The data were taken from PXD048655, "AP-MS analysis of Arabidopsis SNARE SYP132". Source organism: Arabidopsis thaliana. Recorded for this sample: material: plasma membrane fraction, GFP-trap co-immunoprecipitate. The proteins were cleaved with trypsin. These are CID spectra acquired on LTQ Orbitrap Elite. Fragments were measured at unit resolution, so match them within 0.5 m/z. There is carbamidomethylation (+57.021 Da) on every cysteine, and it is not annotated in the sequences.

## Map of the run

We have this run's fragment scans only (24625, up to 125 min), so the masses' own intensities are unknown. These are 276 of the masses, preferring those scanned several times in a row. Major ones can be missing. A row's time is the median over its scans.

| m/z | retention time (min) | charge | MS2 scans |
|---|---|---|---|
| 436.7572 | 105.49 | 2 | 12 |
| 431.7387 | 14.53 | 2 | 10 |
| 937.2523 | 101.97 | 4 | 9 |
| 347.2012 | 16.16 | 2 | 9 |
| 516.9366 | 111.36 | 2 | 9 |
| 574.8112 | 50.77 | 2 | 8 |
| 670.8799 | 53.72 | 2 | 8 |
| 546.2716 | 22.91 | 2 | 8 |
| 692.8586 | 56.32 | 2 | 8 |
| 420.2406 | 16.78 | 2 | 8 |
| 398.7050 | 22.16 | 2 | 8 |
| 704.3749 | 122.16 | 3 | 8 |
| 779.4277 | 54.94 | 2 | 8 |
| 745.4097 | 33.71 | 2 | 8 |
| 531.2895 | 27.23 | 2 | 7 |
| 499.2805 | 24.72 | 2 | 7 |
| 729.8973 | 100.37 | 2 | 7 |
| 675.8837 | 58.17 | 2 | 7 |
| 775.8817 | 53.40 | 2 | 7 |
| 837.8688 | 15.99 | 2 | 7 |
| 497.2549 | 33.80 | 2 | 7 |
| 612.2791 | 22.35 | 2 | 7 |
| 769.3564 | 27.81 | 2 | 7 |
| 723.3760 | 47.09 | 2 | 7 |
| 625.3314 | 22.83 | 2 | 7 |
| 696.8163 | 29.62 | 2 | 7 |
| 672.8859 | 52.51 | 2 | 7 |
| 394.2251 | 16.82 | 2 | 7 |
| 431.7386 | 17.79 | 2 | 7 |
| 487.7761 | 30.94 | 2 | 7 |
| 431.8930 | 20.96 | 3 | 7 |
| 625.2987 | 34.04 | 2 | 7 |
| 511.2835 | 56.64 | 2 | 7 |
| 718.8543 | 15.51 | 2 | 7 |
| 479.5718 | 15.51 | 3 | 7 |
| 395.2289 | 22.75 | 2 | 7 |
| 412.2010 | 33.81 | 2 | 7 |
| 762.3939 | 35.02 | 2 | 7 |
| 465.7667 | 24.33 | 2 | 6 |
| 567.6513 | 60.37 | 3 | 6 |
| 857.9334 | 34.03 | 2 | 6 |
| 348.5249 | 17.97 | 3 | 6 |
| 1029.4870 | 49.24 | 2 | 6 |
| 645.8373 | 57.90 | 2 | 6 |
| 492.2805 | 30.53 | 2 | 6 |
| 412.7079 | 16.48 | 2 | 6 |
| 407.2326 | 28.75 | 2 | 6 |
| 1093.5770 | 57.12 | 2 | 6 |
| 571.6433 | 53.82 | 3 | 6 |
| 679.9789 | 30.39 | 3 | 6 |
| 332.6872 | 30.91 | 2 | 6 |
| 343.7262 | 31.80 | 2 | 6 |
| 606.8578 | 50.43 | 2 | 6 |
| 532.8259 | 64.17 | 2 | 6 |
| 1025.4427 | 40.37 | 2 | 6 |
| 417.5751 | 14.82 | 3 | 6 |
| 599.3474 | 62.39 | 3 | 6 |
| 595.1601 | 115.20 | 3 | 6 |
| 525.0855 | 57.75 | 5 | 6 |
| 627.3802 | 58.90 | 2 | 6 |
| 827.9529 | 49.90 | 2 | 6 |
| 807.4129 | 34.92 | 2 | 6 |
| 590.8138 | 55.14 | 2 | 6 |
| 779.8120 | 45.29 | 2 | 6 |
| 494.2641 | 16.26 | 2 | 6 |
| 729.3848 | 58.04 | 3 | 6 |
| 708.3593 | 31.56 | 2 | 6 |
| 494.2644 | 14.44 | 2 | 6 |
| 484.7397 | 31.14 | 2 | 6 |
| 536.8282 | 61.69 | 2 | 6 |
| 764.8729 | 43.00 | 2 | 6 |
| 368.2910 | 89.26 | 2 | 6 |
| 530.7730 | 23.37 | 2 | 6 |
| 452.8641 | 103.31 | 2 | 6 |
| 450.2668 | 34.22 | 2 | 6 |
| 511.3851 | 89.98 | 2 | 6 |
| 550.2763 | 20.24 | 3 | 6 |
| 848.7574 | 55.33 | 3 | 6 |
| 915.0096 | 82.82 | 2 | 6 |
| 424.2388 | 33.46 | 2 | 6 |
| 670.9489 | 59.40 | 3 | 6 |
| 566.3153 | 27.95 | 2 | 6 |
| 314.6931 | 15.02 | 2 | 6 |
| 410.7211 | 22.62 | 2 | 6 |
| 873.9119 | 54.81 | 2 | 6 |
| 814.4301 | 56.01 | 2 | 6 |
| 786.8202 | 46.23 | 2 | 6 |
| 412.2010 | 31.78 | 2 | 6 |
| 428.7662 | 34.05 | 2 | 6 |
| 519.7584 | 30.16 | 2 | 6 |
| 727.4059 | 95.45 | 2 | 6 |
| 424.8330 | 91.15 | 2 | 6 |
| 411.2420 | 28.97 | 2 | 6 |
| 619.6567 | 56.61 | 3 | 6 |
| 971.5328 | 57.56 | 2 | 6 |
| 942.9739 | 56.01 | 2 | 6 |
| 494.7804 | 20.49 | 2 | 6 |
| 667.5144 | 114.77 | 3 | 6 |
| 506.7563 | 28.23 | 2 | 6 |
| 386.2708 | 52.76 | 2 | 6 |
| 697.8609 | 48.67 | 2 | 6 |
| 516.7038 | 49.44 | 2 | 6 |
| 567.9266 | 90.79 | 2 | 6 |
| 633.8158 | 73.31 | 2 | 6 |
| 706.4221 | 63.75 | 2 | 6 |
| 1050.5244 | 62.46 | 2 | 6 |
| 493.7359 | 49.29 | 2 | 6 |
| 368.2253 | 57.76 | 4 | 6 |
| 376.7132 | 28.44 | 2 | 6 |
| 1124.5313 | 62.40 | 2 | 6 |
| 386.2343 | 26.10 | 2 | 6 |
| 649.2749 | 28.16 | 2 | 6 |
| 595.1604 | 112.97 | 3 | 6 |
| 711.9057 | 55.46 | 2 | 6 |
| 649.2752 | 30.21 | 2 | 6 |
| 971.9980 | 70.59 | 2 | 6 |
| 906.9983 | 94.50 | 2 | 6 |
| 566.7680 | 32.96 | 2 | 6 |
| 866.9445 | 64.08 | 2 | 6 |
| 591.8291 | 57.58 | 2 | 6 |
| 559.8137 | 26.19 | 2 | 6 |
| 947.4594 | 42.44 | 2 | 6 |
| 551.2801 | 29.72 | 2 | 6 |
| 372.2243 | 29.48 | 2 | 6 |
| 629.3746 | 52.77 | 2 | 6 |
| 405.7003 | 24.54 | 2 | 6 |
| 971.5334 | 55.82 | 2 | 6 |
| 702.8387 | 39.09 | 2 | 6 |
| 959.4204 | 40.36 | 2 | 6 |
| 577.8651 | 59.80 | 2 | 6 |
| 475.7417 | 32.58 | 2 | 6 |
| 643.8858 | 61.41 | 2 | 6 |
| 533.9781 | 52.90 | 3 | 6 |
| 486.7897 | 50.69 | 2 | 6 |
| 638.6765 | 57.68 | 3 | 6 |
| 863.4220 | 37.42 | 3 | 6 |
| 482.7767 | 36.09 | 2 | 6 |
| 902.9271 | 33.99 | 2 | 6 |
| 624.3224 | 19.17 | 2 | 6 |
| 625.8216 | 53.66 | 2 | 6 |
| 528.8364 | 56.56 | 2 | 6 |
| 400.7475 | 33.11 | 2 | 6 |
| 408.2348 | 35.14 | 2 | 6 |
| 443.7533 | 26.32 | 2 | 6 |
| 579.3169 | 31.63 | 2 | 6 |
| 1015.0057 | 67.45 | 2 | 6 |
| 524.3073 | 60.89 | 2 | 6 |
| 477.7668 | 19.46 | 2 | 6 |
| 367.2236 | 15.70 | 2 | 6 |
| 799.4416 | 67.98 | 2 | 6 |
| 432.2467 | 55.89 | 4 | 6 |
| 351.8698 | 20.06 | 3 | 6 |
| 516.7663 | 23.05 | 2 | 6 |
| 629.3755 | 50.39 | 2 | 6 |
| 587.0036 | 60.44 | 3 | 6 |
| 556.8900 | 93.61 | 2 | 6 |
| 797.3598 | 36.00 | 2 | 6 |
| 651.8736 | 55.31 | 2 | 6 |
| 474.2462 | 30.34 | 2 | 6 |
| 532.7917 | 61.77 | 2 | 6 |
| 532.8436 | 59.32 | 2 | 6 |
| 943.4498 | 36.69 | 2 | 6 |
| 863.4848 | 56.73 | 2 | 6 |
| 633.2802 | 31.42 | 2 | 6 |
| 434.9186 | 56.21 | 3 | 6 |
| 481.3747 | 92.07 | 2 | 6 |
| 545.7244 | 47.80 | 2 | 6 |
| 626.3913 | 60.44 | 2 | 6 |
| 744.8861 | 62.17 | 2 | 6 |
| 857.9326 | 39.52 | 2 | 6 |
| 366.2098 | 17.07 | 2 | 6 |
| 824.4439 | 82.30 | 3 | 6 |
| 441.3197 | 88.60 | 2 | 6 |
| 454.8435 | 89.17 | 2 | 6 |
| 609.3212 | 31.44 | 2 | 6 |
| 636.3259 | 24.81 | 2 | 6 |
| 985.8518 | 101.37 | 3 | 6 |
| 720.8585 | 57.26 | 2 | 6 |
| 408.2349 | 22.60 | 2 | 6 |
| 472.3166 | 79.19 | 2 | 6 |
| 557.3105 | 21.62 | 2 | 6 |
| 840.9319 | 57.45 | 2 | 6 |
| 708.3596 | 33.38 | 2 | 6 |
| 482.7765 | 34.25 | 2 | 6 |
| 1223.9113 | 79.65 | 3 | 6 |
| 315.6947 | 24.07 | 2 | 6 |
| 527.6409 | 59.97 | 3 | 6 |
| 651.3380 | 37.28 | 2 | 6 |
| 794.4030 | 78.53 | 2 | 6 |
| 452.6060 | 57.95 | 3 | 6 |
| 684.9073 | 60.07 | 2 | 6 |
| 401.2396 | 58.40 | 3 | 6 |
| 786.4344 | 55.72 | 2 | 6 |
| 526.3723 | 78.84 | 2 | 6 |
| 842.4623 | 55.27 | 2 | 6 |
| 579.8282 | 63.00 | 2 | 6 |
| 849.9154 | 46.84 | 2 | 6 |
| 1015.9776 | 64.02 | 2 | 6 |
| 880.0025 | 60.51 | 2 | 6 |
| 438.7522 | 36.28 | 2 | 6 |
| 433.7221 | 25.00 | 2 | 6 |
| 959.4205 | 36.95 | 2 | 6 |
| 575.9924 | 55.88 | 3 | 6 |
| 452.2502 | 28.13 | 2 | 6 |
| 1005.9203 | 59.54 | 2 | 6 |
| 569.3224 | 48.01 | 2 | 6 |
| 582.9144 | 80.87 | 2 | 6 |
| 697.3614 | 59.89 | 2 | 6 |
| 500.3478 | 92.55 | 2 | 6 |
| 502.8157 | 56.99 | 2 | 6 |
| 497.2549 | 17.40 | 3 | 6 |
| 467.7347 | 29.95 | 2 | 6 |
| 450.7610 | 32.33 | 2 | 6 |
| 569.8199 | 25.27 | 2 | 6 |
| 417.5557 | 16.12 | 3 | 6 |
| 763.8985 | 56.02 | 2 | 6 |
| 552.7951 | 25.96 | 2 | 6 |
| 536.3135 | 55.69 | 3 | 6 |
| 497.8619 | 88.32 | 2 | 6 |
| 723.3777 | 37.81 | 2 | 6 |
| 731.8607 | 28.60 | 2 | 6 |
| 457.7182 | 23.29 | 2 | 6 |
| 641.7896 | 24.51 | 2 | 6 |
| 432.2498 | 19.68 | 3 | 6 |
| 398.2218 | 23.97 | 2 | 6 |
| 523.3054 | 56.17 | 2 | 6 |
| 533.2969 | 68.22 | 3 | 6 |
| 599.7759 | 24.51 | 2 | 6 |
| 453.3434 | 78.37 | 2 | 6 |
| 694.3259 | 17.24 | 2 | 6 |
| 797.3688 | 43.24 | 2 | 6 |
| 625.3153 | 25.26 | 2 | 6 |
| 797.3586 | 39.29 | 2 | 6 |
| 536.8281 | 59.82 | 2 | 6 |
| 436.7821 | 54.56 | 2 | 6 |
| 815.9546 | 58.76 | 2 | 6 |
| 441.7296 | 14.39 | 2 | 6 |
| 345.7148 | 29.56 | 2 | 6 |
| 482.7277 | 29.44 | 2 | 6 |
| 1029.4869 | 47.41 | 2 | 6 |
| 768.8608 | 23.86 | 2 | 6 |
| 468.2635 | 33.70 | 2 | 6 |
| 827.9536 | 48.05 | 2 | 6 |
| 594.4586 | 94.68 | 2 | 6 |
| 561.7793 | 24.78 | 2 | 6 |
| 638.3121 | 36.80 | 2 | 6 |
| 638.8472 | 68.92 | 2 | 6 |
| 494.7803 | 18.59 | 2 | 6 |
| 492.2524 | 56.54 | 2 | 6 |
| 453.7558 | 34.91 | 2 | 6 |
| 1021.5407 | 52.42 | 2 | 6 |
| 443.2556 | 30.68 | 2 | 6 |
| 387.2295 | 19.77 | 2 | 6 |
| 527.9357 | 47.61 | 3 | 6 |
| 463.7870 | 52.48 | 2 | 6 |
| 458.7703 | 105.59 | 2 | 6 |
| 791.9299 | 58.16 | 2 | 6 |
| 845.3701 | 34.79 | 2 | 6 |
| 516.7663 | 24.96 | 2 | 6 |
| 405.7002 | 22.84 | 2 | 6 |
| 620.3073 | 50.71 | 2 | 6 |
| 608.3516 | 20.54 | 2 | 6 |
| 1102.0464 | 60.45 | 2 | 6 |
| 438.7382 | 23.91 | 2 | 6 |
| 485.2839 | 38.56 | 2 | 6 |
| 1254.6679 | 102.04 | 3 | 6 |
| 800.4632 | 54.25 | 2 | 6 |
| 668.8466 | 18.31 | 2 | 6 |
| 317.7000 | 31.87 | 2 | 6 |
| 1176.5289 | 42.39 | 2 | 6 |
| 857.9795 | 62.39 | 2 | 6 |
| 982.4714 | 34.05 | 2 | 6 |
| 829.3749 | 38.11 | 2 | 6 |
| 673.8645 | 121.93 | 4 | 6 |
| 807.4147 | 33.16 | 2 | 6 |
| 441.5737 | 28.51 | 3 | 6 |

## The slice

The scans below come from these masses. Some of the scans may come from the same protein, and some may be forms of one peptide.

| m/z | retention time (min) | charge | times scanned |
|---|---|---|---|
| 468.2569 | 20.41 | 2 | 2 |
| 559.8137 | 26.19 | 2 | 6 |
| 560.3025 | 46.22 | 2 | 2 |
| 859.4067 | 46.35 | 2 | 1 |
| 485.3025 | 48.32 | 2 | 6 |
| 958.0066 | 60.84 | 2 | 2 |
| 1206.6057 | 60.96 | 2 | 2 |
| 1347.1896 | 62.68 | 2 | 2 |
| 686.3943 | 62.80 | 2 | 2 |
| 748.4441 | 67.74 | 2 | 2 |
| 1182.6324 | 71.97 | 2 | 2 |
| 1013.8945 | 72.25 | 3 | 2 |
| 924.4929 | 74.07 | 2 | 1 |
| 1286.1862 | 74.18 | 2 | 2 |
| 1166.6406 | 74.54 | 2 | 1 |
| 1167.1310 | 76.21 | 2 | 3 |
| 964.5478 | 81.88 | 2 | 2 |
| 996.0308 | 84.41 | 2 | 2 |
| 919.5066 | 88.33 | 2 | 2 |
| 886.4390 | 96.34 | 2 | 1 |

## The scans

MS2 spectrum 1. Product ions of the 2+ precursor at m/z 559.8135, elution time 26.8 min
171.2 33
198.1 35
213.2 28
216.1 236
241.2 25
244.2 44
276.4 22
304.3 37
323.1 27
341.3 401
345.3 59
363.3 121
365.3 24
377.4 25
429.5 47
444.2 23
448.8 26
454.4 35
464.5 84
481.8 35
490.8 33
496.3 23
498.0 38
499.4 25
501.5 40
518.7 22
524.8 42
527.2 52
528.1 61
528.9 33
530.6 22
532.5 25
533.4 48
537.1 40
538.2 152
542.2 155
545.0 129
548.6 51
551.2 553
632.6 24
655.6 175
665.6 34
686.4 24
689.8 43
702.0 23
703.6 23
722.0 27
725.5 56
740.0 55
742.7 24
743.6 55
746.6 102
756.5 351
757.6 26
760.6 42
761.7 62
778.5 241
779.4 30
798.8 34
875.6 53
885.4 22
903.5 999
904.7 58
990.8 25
Annotated peaks: [(244.2, "y2"), (341.3, "y3"), (454.4, "y4"), (655.6, "y6"), (756.5, "y7"), (903.5, "y8"), (216.1, "b2"), (363.3, "b3"), (464.5, "b4"), (778.5, "b7"), (875.6, "b8"), (198.1, "b2-H2O"), (345.3, "b3-H2O"), (533.4, "b5-H2O"), (551.2, "precursor-H2O(2+)"), (757.6, "y7 isotope"), (779.4, "b7 isotope"), (904.7, "y8 isotope")]
Sequence: SKFTSNLPPK 99%
From: Large ribosomal subunit protein eL33z (RPL35AB, Q9FZH0) (or a close relative)

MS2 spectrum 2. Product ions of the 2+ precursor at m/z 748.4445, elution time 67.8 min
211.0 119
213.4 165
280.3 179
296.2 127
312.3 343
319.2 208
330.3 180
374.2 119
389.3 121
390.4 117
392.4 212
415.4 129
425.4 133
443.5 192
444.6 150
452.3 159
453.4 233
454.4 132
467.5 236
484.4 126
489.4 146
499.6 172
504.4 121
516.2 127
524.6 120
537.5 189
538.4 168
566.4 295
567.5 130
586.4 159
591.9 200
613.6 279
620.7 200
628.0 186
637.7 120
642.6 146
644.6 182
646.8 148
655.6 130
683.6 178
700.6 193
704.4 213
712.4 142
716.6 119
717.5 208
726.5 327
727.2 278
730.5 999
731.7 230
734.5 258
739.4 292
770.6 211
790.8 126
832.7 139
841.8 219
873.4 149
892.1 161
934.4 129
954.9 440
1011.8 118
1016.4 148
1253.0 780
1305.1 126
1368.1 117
Annotated peaks: [(499.6, "y4"), (613.6, "y5"), (726.5, "y6"), (841.8, "y7"), (954.9, "y8"), (330.3, "b3"), (443.5, "b4"), (655.6, "b6"), (770.6, "b7"), (1253.0, "b11"), (312.3, "b3-H2O"), (425.4, "b4-H2O"), (524.6, "b5-H2O"), (637.7, "b6-H2O"), (415.4, "a4")]
Sequence: LTDIVIDINRVPK 99%
From: Large ribosomal subunit protein eL14y (RPL14B, Q9T043) (or a close relative)

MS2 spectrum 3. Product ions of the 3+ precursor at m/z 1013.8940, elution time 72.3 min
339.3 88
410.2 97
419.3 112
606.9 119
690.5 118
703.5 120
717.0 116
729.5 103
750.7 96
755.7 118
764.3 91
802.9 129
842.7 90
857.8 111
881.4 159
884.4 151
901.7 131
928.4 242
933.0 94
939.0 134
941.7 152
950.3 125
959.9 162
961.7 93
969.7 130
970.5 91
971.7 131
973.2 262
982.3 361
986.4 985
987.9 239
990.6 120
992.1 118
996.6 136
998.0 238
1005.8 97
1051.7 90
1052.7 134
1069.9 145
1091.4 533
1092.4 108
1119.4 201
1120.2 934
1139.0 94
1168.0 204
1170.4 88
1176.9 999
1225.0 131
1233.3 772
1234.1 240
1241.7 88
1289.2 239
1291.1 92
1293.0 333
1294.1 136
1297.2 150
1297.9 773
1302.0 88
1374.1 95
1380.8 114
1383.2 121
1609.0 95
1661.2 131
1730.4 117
Annotated peaks: [(729.5, "y6"), (857.8, "y7"), (1293.0, "y11"), (690.5, "y12(2+)"), (764.3, "y13(2+)"), (881.4, "y15(2+)"), (986.4, "y17(2+)"), (1091.4, "y19(2+)"), (1176.9, "y21(2+)"), (1233.3, "y22(2+)"), (1297.2, "y23(2+)"), (971.7, "b18(2+)"), (1294.1, "y11 isotope")]
Sequence: M(ox)EGIQLNGPIPISFFSPPQLQTVILKR 99%
From: Leucine-rich repeat receptor protein kinase HPCA1 (HPCA1, Q8GZ99)

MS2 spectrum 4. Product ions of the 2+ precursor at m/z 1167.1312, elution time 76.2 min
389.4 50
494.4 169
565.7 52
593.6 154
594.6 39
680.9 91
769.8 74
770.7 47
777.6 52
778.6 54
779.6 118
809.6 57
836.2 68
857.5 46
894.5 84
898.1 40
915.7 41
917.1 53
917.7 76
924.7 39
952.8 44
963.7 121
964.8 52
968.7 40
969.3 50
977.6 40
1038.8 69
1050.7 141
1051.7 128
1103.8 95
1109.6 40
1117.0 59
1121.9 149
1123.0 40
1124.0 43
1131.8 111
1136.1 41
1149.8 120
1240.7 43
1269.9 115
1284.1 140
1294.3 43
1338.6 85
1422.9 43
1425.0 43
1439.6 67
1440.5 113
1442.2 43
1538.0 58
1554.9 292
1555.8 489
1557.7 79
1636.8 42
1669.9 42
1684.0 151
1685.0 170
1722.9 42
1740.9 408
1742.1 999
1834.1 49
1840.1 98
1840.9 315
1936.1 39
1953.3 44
Annotated peaks: [(777.6, "y7"), (963.7, "y8"), (1050.7, "y9"), (1121.9, "y10"), (1554.9, "y14"), (1684.0, "y15"), (1740.9, "y16"), (1840.1, "y17"), (1953.3, "y18"), (494.4, "b5"), (593.6, "b6"), (779.6, "b8"), (894.5, "b9"), (1669.9, "b16"), (1103.8, "y10-H2O"), (1422.9, "y13-NH3"), (1538.0, "y14-NH3"), (1722.9, "y16-H2O"), (1936.1, "y18-NH3"), (565.7, "a6"), (594.6, "b6 isotope"), (964.8, "y8 isotope"), (1123.0, "y10 isotope"), (1685.0, "y15 isotope")]
Sequence: VPIALVGEN(deam)GNFASWLYIAAVK 95%
From: ATP synthase subunit O, mitochondrial (At5g13450, Q96251)

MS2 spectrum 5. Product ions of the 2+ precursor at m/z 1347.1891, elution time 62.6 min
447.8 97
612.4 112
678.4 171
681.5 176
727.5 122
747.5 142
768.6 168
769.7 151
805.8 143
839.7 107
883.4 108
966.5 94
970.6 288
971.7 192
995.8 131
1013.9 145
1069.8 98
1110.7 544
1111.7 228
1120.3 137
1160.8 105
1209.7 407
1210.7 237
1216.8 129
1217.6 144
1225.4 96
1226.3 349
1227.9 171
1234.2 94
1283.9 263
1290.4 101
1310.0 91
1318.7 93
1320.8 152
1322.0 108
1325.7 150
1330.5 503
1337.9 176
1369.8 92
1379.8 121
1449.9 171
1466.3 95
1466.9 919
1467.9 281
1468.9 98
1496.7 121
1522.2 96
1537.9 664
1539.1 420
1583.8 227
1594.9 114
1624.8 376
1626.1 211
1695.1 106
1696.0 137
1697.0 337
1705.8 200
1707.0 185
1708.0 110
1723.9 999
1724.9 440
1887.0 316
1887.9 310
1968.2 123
Annotated peaks: [(678.4, "y6"), (970.6, "y8"), (1583.8, "y14"), (1968.2, "y17"), (1290.4, "y23(2+)"), (1110.7, "b10"), (1209.7, "b11"), (1337.9, "b12"), (1466.9, "b13"), (1537.9, "b14"), (1624.8, "b15"), (1723.9, "b16"), (1887.0, "b17"), (1320.8, "b12-NH3"), (1696.0, "a16"), (971.7, "y8 isotope"), (1111.7, "b10 isotope"), (1210.7, "b11 isotope"), (1322.0, "b12-NH3 isotope"), (1467.9, "b13 isotope"), (1724.9, "b16 isotope"), (1887.9, "b17 isotope")]
Sequence: NIVEQAAIRDVQEASVYEGYTLPK 99%
From: Small ribosomal subunit protein eS26x (RPS26C, Q9LYK9) (or a close relative)

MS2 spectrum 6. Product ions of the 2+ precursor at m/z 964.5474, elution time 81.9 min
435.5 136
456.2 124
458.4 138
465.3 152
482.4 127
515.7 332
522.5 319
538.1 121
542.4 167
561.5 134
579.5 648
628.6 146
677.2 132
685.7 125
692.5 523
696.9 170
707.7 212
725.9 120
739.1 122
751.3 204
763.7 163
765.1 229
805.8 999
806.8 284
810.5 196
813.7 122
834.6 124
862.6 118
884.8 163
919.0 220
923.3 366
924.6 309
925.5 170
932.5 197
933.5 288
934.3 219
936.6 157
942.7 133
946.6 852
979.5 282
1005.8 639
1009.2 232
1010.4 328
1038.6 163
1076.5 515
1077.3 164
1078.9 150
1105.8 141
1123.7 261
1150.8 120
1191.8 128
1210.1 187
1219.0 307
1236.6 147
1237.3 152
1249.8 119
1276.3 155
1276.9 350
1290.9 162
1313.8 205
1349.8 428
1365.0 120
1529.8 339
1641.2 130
Annotated peaks: [(435.5, "y3"), (522.5, "y4"), (579.5, "y5"), (692.5, "y6"), (805.8, "y7"), (1005.8, "y9"), (1076.5, "y10"), (1276.9, "y12"), (1529.8, "y15"), (456.2, "b5"), (1010.4, "b11"), (1123.7, "b12"), (1349.8, "b14"), (1641.2, "b17"), (834.6, "b9-H2O"), (1105.8, "b12-H2O"), (806.8, "y7 isotope")]
Sequence: DLAVGPVSIASLILGSM(ox)LR 99%
From: Probable sulfate transporter 3.3 (SULTR3;3, Q9SXS2)

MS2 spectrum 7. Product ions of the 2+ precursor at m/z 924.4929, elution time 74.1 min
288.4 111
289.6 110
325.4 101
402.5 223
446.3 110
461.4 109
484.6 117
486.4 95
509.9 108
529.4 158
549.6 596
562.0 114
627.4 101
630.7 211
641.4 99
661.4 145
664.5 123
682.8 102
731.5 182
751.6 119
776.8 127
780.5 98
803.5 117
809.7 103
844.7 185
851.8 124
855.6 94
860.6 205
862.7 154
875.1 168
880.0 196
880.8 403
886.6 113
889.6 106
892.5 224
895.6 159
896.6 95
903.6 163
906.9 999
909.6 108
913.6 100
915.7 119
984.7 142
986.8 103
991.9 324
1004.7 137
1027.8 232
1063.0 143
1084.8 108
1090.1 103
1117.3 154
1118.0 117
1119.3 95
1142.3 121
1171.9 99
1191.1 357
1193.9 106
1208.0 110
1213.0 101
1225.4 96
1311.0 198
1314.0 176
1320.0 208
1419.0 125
Annotated peaks: [(446.3, "y4"), (630.7, "y6"), (731.5, "y7"), (844.7, "y8"), (991.9, "y9"), (1063.0, "y10"), (1191.1, "y11"), (1320.0, "y12"), (1419.0, "y13"), (529.4, "b5"), (1004.7, "b9"), (641.4, "b6-NH3"), (986.8, "b9-H2O"), (1314.0, "b12-H2O"), (288.4, "a3"), (402.5, "a4"), (915.7, "precursor-H2O(2+)")]
Sequence: DSINVEQAFLTIAGEIK 99%
From: Ras-related protein RABD1 (RABD1, Q9ZRE2)

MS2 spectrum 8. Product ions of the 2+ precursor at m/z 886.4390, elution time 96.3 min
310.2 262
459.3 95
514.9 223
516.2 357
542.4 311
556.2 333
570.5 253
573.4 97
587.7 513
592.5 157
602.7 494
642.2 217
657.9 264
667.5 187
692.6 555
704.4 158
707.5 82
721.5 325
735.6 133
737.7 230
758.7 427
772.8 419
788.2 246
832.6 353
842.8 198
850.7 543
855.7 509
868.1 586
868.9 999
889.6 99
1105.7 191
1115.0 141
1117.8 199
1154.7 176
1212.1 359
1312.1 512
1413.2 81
Annotated peaks: no ion series assigned
Sequence: no confident match

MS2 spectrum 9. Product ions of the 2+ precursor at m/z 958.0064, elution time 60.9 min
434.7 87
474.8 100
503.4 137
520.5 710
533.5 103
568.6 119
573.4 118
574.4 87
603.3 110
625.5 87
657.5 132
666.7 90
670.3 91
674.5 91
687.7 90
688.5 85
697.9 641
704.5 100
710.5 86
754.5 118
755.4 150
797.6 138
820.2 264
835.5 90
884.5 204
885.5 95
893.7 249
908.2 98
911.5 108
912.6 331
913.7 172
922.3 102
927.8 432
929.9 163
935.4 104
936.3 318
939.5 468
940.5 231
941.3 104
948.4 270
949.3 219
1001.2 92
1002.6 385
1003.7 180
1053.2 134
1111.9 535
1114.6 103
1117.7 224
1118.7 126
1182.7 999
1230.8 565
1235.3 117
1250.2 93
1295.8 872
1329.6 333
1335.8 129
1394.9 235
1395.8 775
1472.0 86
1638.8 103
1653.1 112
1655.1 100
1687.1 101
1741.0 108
Annotated peaks: no ion series assigned
Sequence: no peptide assigned

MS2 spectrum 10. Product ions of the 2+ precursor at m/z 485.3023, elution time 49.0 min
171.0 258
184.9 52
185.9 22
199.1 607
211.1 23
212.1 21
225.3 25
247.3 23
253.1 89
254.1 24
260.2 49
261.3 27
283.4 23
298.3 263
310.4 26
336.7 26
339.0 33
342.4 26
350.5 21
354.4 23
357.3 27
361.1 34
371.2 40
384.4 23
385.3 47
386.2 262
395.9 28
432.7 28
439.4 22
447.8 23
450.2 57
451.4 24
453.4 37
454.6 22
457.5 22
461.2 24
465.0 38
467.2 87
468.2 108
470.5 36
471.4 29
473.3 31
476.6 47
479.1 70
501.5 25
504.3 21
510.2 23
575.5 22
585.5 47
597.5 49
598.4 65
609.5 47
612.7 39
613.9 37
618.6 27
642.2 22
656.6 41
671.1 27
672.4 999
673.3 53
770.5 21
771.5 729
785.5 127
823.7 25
Annotated peaks: [(260.2, "y2"), (357.3, "y3"), (672.4, "y6"), (785.5, "y7"), (298.3, "b3"), (385.3, "b4"), (673.3, "y6 isotope")]
Sequence: LALSDIPLK 95%
From: Uncharacterized protein (C24_LOCUS1838, A0A5S9UXX1)

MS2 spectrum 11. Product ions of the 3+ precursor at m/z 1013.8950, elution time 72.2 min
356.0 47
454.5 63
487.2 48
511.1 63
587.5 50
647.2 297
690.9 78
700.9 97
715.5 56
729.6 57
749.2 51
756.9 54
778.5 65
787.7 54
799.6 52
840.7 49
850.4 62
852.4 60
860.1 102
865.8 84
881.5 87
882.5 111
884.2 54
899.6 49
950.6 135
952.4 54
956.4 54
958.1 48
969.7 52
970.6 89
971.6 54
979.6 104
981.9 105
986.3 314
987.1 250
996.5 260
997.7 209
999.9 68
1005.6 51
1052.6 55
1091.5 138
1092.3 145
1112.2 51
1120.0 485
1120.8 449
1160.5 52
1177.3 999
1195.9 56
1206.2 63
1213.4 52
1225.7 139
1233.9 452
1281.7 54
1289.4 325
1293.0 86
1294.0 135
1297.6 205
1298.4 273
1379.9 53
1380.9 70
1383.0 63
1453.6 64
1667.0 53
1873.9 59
Same precursor as scan 3 and at about the same time. Recurring here: that scan's y6, y11, y15(2+), y17(2+), y19(2+) and y23(2+).
Annotated peaks: [(729.6, "y6"), (970.6, "y8"), (1195.9, "y10"), (1293.0, "y11"), (647.2, "y11(2+)"), (1379.9, "y12"), (881.5, "y15(2+)"), (986.3, "y17(2+)"), (1091.5, "y19(2+)"), (1120.0, "y20(2+)"), (1297.6, "y23(2+)"), (956.4, "b9"), (1092.3, "b20(2+)"), (840.7, "y7-NH3"), (1052.6, "b10-NH3")]
Sequence: M(ox)EGIQLNGPIPISFFSPPQLQTVILKR 90%
From: Leucine-rich repeat receptor protein kinase HPCA1 (HPCA1, Q8GZ99)

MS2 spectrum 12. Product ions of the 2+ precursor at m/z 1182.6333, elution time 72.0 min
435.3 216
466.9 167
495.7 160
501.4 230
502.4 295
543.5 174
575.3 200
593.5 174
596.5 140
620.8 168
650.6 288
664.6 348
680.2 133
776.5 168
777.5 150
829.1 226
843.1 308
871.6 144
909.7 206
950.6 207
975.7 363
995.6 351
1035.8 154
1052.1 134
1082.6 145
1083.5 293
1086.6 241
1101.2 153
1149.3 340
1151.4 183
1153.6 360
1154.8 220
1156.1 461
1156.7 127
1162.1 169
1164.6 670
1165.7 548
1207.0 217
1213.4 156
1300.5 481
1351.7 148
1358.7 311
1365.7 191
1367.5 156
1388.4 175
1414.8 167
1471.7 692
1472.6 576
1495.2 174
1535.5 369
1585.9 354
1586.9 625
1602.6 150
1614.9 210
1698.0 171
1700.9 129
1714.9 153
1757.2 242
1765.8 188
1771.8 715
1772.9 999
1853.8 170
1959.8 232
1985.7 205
Relative to scan 4, this peptide measures about 31.00 Da heavier. Shared peaks include that scan's b6. Moved by the same mass: that scan's b16 to 1700.9, y14 to 1585.9, y15 to 1714.9, y16 to 1771.8.
Annotated peaks: [(501.4, "y5"), (664.6, "y6"), (995.6, "y8"), (1082.6, "y9"), (1153.6, "y10"), (1300.5, "y11"), (1414.8, "y12"), (1471.7, "y13"), (1585.9, "y14"), (1714.9, "y15"), (1771.8, "y16"), (593.5, "b6"), (650.6, "b7"), (950.6, "b10"), (1700.9, "b16"), (575.3, "b6-H2O"), (1351.7, "b14-H2O"), (1154.8, "y10 isotope"), (1472.6, "y13 isotope")]
Sequence: VPIALVGENGNFASW(diox)LYIAAVK 90%
From: ATP synthase subunit O, mitochondrial (At5g13450, Q96251)

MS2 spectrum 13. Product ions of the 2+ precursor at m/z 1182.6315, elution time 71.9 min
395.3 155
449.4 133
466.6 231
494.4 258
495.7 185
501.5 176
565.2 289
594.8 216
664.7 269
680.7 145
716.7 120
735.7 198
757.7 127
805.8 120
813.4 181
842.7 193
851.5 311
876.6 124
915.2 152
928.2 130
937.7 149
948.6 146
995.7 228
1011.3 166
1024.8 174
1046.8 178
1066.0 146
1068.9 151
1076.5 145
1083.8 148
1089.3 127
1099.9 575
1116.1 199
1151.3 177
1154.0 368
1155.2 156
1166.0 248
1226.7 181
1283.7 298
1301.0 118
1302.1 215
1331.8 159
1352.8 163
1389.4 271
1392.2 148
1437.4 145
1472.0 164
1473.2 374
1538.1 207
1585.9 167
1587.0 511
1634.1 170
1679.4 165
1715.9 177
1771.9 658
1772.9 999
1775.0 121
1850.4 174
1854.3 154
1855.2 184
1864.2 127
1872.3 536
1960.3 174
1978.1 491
Annotated peaks: [(501.5, "y5"), (664.7, "y6"), (995.7, "y8"), (1154.0, "y10"), (1301.0, "y11"), (1472.0, "y13"), (1585.9, "y14"), (1771.9, "y16"), (494.4, "b5"), (1864.2, "b17"), (876.6, "b9-NH3"), (1046.8, "b11-H2O"), (1352.8, "b14-NH3"), (1960.3, "b18-NH3"), (466.6, "a5"), (1155.2, "y10 isotope")]
Sequence: VPIALVGENGNFASW(diox)LYIAAVK 35%; or something else 65%
From: ATP synthase subunit O, mitochondrial (At5g13450, Q96251), if the peptide is right

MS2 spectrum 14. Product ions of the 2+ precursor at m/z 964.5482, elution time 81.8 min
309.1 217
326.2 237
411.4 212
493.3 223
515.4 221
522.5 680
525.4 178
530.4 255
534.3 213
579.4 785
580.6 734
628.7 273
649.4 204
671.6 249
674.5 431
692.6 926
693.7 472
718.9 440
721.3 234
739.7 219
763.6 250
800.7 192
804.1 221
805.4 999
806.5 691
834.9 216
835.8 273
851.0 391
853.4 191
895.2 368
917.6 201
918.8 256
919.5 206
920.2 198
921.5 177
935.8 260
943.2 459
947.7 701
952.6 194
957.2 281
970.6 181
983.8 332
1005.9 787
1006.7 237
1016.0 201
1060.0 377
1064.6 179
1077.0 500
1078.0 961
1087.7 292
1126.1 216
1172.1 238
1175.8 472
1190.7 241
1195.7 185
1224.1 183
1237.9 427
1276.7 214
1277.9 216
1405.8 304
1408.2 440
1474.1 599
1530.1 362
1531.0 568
The same precursor as scan 6 and at about the same time. The peaks in common include that scan's y4, y5, y6, y9 and y15.
Annotated peaks: [(522.5, "y4"), (579.4, "y5"), (692.6, "y6"), (918.8, "y8"), (1005.9, "y9"), (1530.1, "y15"), (851.0, "y17(2+)"), (693.7, "y6 isotope")]
Sequence: DLAVGPVSIASLILGSM(ox)LR 99%
From: Probable sulfate transporter 3.3 (SULTR3;3, Q9SXS2)

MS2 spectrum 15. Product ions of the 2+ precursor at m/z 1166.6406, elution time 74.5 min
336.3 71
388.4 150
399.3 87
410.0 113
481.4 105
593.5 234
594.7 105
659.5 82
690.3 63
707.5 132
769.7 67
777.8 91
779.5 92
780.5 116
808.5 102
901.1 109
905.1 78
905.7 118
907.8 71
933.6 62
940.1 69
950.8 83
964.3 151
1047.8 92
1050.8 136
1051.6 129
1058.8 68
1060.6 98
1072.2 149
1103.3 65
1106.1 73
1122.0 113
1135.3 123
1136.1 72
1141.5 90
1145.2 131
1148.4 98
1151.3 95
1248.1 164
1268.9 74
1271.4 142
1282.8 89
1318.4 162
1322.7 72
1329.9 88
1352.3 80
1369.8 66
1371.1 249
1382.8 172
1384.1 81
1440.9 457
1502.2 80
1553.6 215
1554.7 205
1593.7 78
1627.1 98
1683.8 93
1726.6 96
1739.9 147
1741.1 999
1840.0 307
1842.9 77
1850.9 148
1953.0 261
Compared with scan 4, this peptide measures about 0.98 Da lighter. Recurring here: scan 4's b6, b8 and y9.
Annotated peaks: [(388.4, "y4"), (1050.8, "y9"), (1268.9, "y11"), (1382.8, "y12"), (1739.9, "y16"), (593.5, "b6"), (779.5, "b8"), (1282.8, "b13"), (1369.8, "b14"), (933.6, "b10-NH3")]
Sequence: VPIALVGENGNFASWLYIAAVK 90%
From: ATP synthase subunit O, mitochondrial (At5g13450, Q96251)

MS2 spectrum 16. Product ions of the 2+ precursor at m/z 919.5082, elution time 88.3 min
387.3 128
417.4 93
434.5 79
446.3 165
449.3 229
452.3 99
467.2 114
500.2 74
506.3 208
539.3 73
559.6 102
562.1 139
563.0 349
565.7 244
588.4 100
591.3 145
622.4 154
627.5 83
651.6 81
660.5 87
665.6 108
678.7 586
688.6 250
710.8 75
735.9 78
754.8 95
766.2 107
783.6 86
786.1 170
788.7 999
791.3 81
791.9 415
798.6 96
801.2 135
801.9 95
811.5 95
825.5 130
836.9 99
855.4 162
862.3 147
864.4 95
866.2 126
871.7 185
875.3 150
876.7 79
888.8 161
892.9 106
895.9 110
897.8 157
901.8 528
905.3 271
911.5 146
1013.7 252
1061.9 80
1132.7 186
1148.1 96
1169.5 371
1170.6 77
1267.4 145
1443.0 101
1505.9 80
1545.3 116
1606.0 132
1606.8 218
Annotated peaks: [(446.3, "y4"), (559.6, "y5"), (688.6, "y6"), (1013.7, "y9"), (1169.5, "y11"), (825.5, "b8"), (1505.9, "b14"), (1606.8, "b15"), (783.6, "y7-H2O"), (678.7, "y13-H2O(2+)"), (1132.7, "b11-H2O"), (1170.6, "y11 isotope")]
Sequence: SDVYGFGVVLLELLTGR 90%; or GDVYSFGVVLLELLTGR 5%
The fragments do not clearly separate these candidates.
From: Leucine-rich repeat receptor protein kinase HPCA1 (HPCA1, Q8GZ99)

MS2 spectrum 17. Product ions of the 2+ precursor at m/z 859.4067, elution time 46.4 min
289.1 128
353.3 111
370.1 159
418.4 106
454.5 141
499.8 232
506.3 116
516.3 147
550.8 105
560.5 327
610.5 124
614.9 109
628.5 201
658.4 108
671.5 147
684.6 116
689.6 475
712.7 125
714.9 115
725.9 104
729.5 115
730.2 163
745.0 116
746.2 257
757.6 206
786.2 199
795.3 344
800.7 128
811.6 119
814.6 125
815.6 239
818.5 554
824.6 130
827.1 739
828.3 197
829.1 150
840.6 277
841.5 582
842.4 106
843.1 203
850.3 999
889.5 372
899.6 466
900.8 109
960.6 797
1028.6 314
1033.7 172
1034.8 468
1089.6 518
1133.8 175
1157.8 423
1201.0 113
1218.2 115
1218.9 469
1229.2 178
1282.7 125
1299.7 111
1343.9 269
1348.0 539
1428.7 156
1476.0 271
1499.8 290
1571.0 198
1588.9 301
Annotated peaks: [(289.1, "y3"), (418.4, "y4"), (560.5, "y6"), (689.6, "y7"), (818.5, "y8"), (889.5, "y9"), (960.6, "y10"), (1089.6, "y11"), (1218.9, "y12"), (1348.0, "y13"), (1476.0, "y14"), (1588.9, "y15"), (795.3, "y15(2+)"), (628.5, "b5"), (757.6, "b6"), (899.6, "b8"), (1028.6, "b9"), (1157.8, "b10"), (1299.7, "b12"), (1428.7, "b13"), (1499.8, "b14"), (1571.0, "b15"), (671.5, "y7-H2O"), (353.3, "b3-NH3"), (610.5, "b5-H2O"), (811.6, "b7-NH3"), (1282.7, "b12-NH3"), (729.5, "a6 or y14-H2O(2+)"), (786.2, "b15(2+) or y15-H2O(2+)"), (800.7, "a7 or y8-H2O"), (850.3, "precursor-H2O(2+)")]
Sequence: KLQEEEAAEEAAEAAK as its M+1 isotope 90%
From: Large ribosomal subunit protein uL29c (RPL29, Q9FJP3)

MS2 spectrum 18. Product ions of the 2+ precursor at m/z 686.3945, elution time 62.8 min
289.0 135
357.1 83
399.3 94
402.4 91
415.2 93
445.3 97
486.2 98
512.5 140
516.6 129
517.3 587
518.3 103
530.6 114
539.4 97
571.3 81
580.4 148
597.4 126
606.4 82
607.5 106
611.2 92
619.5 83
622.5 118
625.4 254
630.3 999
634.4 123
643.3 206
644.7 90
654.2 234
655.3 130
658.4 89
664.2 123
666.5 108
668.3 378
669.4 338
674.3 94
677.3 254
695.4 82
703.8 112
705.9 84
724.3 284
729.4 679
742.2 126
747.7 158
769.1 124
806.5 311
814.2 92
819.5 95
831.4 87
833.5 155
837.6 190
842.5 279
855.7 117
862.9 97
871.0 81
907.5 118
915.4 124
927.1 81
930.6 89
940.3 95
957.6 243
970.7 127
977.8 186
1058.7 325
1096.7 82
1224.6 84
Annotated peaks: [(289.0, "y2"), (402.4, "y3"), (517.3, "y4"), (630.3, "y5"), (729.4, "y6"), (842.5, "y7"), (957.6, "y8"), (1058.7, "y9"), (415.2, "b4"), (643.3, "b6"), (742.2, "b7"), (855.7, "b8"), (970.7, "b9"), (625.4, "b6-H2O"), (837.6, "b8-H2O"), (677.3, "precursor-H2O(2+)"), (518.3, "y4 isotope")]
Sequence: LSLTDIVIDINR 99%
From: Large ribosomal subunit protein eL14y (RPL14B, Q9T043) (or a close relative)

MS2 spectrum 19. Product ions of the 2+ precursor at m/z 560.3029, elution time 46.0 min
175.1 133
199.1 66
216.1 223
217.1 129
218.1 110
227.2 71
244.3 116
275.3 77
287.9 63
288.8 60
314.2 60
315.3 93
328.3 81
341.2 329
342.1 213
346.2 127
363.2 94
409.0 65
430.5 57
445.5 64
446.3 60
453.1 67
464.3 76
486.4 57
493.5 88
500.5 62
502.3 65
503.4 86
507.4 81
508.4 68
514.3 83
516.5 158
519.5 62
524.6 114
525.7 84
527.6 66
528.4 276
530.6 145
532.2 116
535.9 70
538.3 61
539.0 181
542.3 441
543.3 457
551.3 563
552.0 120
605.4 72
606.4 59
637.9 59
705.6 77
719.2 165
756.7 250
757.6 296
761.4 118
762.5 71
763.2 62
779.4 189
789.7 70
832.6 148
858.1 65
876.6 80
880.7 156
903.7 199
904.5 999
Compared with scan 1, this peptide measures about 0.98 Da heavier. Shared peaks include scan 1's b2, b3, b4, y2 and y3.
Annotated peaks: [(244.3, "y2"), (341.2, "y3"), (904.5, "y8"), (216.1, "b2"), (363.2, "b3"), (464.3, "b4"), (779.4, "b7"), (876.6, "b8"), (227.2, "y2-NH3"), (199.1, "b2-NH3"), (346.2, "b3-NH3"), (761.4, "b7-H2O")]
Sequence: SKFTSN(deam)LPPK 80%; or something else 20%
From: Large ribosomal subunit protein eL33z (RPL35AB, Q9FZH0) (or a close relative), if the peptide is right

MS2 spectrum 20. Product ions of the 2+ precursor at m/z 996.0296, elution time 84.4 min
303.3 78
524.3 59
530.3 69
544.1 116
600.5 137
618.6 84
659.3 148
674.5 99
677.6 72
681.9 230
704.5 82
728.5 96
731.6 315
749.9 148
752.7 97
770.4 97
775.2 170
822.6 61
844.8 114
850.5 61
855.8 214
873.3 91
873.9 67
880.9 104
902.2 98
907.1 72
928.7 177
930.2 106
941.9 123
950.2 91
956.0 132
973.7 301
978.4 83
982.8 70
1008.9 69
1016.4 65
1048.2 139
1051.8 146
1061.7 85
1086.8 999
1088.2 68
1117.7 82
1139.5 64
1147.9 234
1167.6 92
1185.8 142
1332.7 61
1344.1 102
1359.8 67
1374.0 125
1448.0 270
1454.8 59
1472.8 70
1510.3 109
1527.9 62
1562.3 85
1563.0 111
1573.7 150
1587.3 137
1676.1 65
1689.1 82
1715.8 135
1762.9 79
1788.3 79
Annotated peaks: [(303.3, "y3"), (618.6, "y6"), (731.6, "y7"), (844.8, "y8"), (973.7, "y9"), (1086.8, "y10"), (544.1, "y10(2+)"), (1185.8, "y11"), (1332.7, "y12"), (1448.0, "y13"), (1563.0, "y14"), (1676.1, "y15"), (1762.9, "y16"), (659.3, "b6"), (1147.9, "b10"), (1374.0, "b12"), (1472.8, "b13"), (1689.1, "b15"), (1788.3, "b16"), (600.5, "y6-H2O"), (873.3, "y16-H2O(2+)"), (1454.8, "b13-H2O")]
Sequence: IDSLDDFVLELIVTDVGK 99%
From: Pleckstrin homology (PH) domain-containing protein (DL4605C, F4JNE2)

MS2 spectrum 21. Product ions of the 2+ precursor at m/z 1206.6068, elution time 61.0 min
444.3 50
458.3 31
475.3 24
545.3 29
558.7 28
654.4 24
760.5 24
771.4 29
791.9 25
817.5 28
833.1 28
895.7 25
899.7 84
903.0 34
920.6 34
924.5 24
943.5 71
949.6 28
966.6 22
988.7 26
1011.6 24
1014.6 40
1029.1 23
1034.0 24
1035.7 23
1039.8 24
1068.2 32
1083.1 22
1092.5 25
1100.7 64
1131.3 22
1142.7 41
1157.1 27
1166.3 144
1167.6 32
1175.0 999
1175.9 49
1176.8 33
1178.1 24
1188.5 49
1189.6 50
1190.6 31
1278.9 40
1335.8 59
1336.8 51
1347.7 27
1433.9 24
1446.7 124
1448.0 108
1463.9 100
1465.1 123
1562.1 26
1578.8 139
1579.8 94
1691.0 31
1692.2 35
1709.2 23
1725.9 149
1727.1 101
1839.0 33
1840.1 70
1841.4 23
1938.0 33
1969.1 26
Annotated peaks: [(444.3, "y4"), (545.3, "y5"), (771.4, "y7"), (899.7, "y8"), (1014.6, "y9"), (1278.9, "y11"), (1335.8, "y12"), (1463.9, "y13"), (1578.8, "y14"), (1725.9, "y15"), (1839.0, "y16"), (1938.0, "y17"), (1157.1, "y20(2+)"), (475.3, "b4"), (949.6, "b8"), (1969.1, "b17"), (1446.7, "y13-NH3"), (458.3, "b4-NH3"), (817.5, "b7-NH3"), (1336.8, "y12 isotope"), (1579.8, "y14 isotope"), (1727.1, "y15 isotope")]
Sequence: VNNM(ox)VLFDQGTYDKLLTEAPK 99%
From: Small ribosomal subunit protein eS25y (RPS25B, Q9SIK2)

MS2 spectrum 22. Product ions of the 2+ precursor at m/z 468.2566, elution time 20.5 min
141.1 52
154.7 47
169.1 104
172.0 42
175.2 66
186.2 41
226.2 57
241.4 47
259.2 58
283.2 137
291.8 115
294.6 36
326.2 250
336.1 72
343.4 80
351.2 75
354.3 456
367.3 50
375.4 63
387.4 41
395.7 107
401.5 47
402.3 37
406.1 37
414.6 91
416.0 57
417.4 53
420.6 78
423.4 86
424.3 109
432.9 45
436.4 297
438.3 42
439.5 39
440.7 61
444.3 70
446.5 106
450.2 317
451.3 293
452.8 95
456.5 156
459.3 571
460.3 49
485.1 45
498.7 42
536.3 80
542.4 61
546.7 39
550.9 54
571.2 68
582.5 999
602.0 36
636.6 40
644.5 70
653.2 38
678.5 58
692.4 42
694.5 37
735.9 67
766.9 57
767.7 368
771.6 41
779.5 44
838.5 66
Annotated peaks: [(343.4, "y3"), (414.6, "y4"), (582.5, "y6"), (291.8, "y6(2+)"), (767.7, "y9"), (838.5, "y10"), (169.1, "b2"), (226.2, "b3"), (283.2, "b4"), (354.3, "b5"), (636.6, "y7-NH3"), (423.4, "a6"), (326.2, "y3-NH3 or a5"), (459.3, "precursor-H2O(2+)")]
Sequence: PAGGAPAAPRA 99%
From: Small ribosomal subunit protein eS26x (RPS26C, Q9LYK9)

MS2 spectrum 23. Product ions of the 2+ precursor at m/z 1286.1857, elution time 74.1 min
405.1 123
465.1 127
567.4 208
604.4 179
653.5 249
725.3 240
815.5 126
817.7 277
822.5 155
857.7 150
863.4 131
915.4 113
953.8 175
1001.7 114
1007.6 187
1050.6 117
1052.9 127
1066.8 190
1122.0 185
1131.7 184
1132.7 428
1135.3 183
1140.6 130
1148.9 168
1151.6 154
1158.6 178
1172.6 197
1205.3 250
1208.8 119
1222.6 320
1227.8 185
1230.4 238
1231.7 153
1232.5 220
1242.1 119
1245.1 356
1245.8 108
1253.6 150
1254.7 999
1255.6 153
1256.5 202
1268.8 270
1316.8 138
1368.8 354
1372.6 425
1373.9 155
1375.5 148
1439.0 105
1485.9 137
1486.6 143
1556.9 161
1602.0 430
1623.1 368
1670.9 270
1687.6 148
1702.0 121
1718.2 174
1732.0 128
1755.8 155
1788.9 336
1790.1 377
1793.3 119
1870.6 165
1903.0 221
Annotated peaks: [(604.4, "y5"), (1131.7, "y10"), (1372.6, "y13"), (1485.9, "y14"), (1687.6, "y16"), (1788.9, "y17"), (1256.5, "b13"), (1670.9, "y16-NH3")]
Sequence: VGELTGLLTSDLGALNSIVNDNISR 90%
From: ABC transporter B family member 28 (ABCB28, Q8LPQ6)

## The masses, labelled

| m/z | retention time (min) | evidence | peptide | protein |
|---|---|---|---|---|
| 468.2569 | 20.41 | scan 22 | PAGGAPAAPRA | RPS26C |
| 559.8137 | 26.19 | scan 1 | SKFTSNLPPK | RPL35AB (or a close relative) |
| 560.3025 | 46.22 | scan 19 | SKFTSN(deam)LPPK (uncertain) | RPL35AB (or a close relative), if the peptide is right |
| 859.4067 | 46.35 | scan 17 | KLQEEEAAEEAAEAAK as its M+1 isotope | RPL29 |
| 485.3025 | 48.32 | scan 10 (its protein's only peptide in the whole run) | LALSDIPLK | Uncharacterized protein (A0A5S9UXX1) (rests on one peptide) |
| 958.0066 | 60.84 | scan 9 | unlabelled | - |
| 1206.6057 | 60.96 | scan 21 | VNNM(ox)VLFDQGTYDKLLTEAPK | RPS25B |
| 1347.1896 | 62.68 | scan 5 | NIVEQAAIRDVQEASVYEGYTLPK | RPS26C (or a close relative) |
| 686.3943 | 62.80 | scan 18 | LSLTDIVIDINR | RPL14B (or a close relative) |
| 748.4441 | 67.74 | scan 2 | LTDIVIDINRVPK | RPL14B (or a close relative) |
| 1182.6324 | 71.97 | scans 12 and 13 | VPIALVGENGNFASW(diox)LYIAAVK | At5g13450 |
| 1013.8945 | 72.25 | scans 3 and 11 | M(ox)EGIQLNGPIPISFFSPPQLQTVILKR | HPCA1 |
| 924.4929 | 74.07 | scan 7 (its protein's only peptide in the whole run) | DSINVEQAFLTIAGEIK | RABD1 (rests on one peptide) |
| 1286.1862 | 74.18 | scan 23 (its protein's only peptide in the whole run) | VGELTGLLTSDLGALNSIVNDNISR | ABCB28 (rests on one peptide) |
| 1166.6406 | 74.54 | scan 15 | VPIALVGENGNFASWLYIAAVK | At5g13450 |
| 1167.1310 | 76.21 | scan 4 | VPIALVGEN(deam)GNFASWLYIAAVK | At5g13450 |
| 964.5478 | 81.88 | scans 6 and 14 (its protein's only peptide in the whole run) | DLAVGPVSIASLILGSM(ox)LR | SULTR3;3 (rests on one peptide) |
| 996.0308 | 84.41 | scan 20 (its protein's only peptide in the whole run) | IDSLDDFVLELIVTDVGK | Pleckstrin homology (PH) domain-containing protein (F4JNE2) (rests on one peptide) |
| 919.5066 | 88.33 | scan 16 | SDVYGFGVVLLELLTGR | HPCA1 |
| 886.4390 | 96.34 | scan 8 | unlabelled | - |

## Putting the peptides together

- Scans 2 and 18: 2 peptides of Large ribosomal subunit protein eL14y (RPL14B, Q9T043). These scans cover residues 53-67 of its 134 residues. Each could also come from a close relative.
- Scans 3, 11 and 16: 2 peptides of Leucine-rich repeat receptor protein kinase HPCA1 (HPCA1, Q8GZ99). These scans cover residues 321-347 and 813-829 of its 953 residues.
- Scans 5 and 22: 2 peptides of Small ribosomal subunit protein eS26x (RPS26C, Q9LYK9). These scans cover residues 43-66 and 120-130 of its 130 residues. 1 of the peptides could also come from a close relative.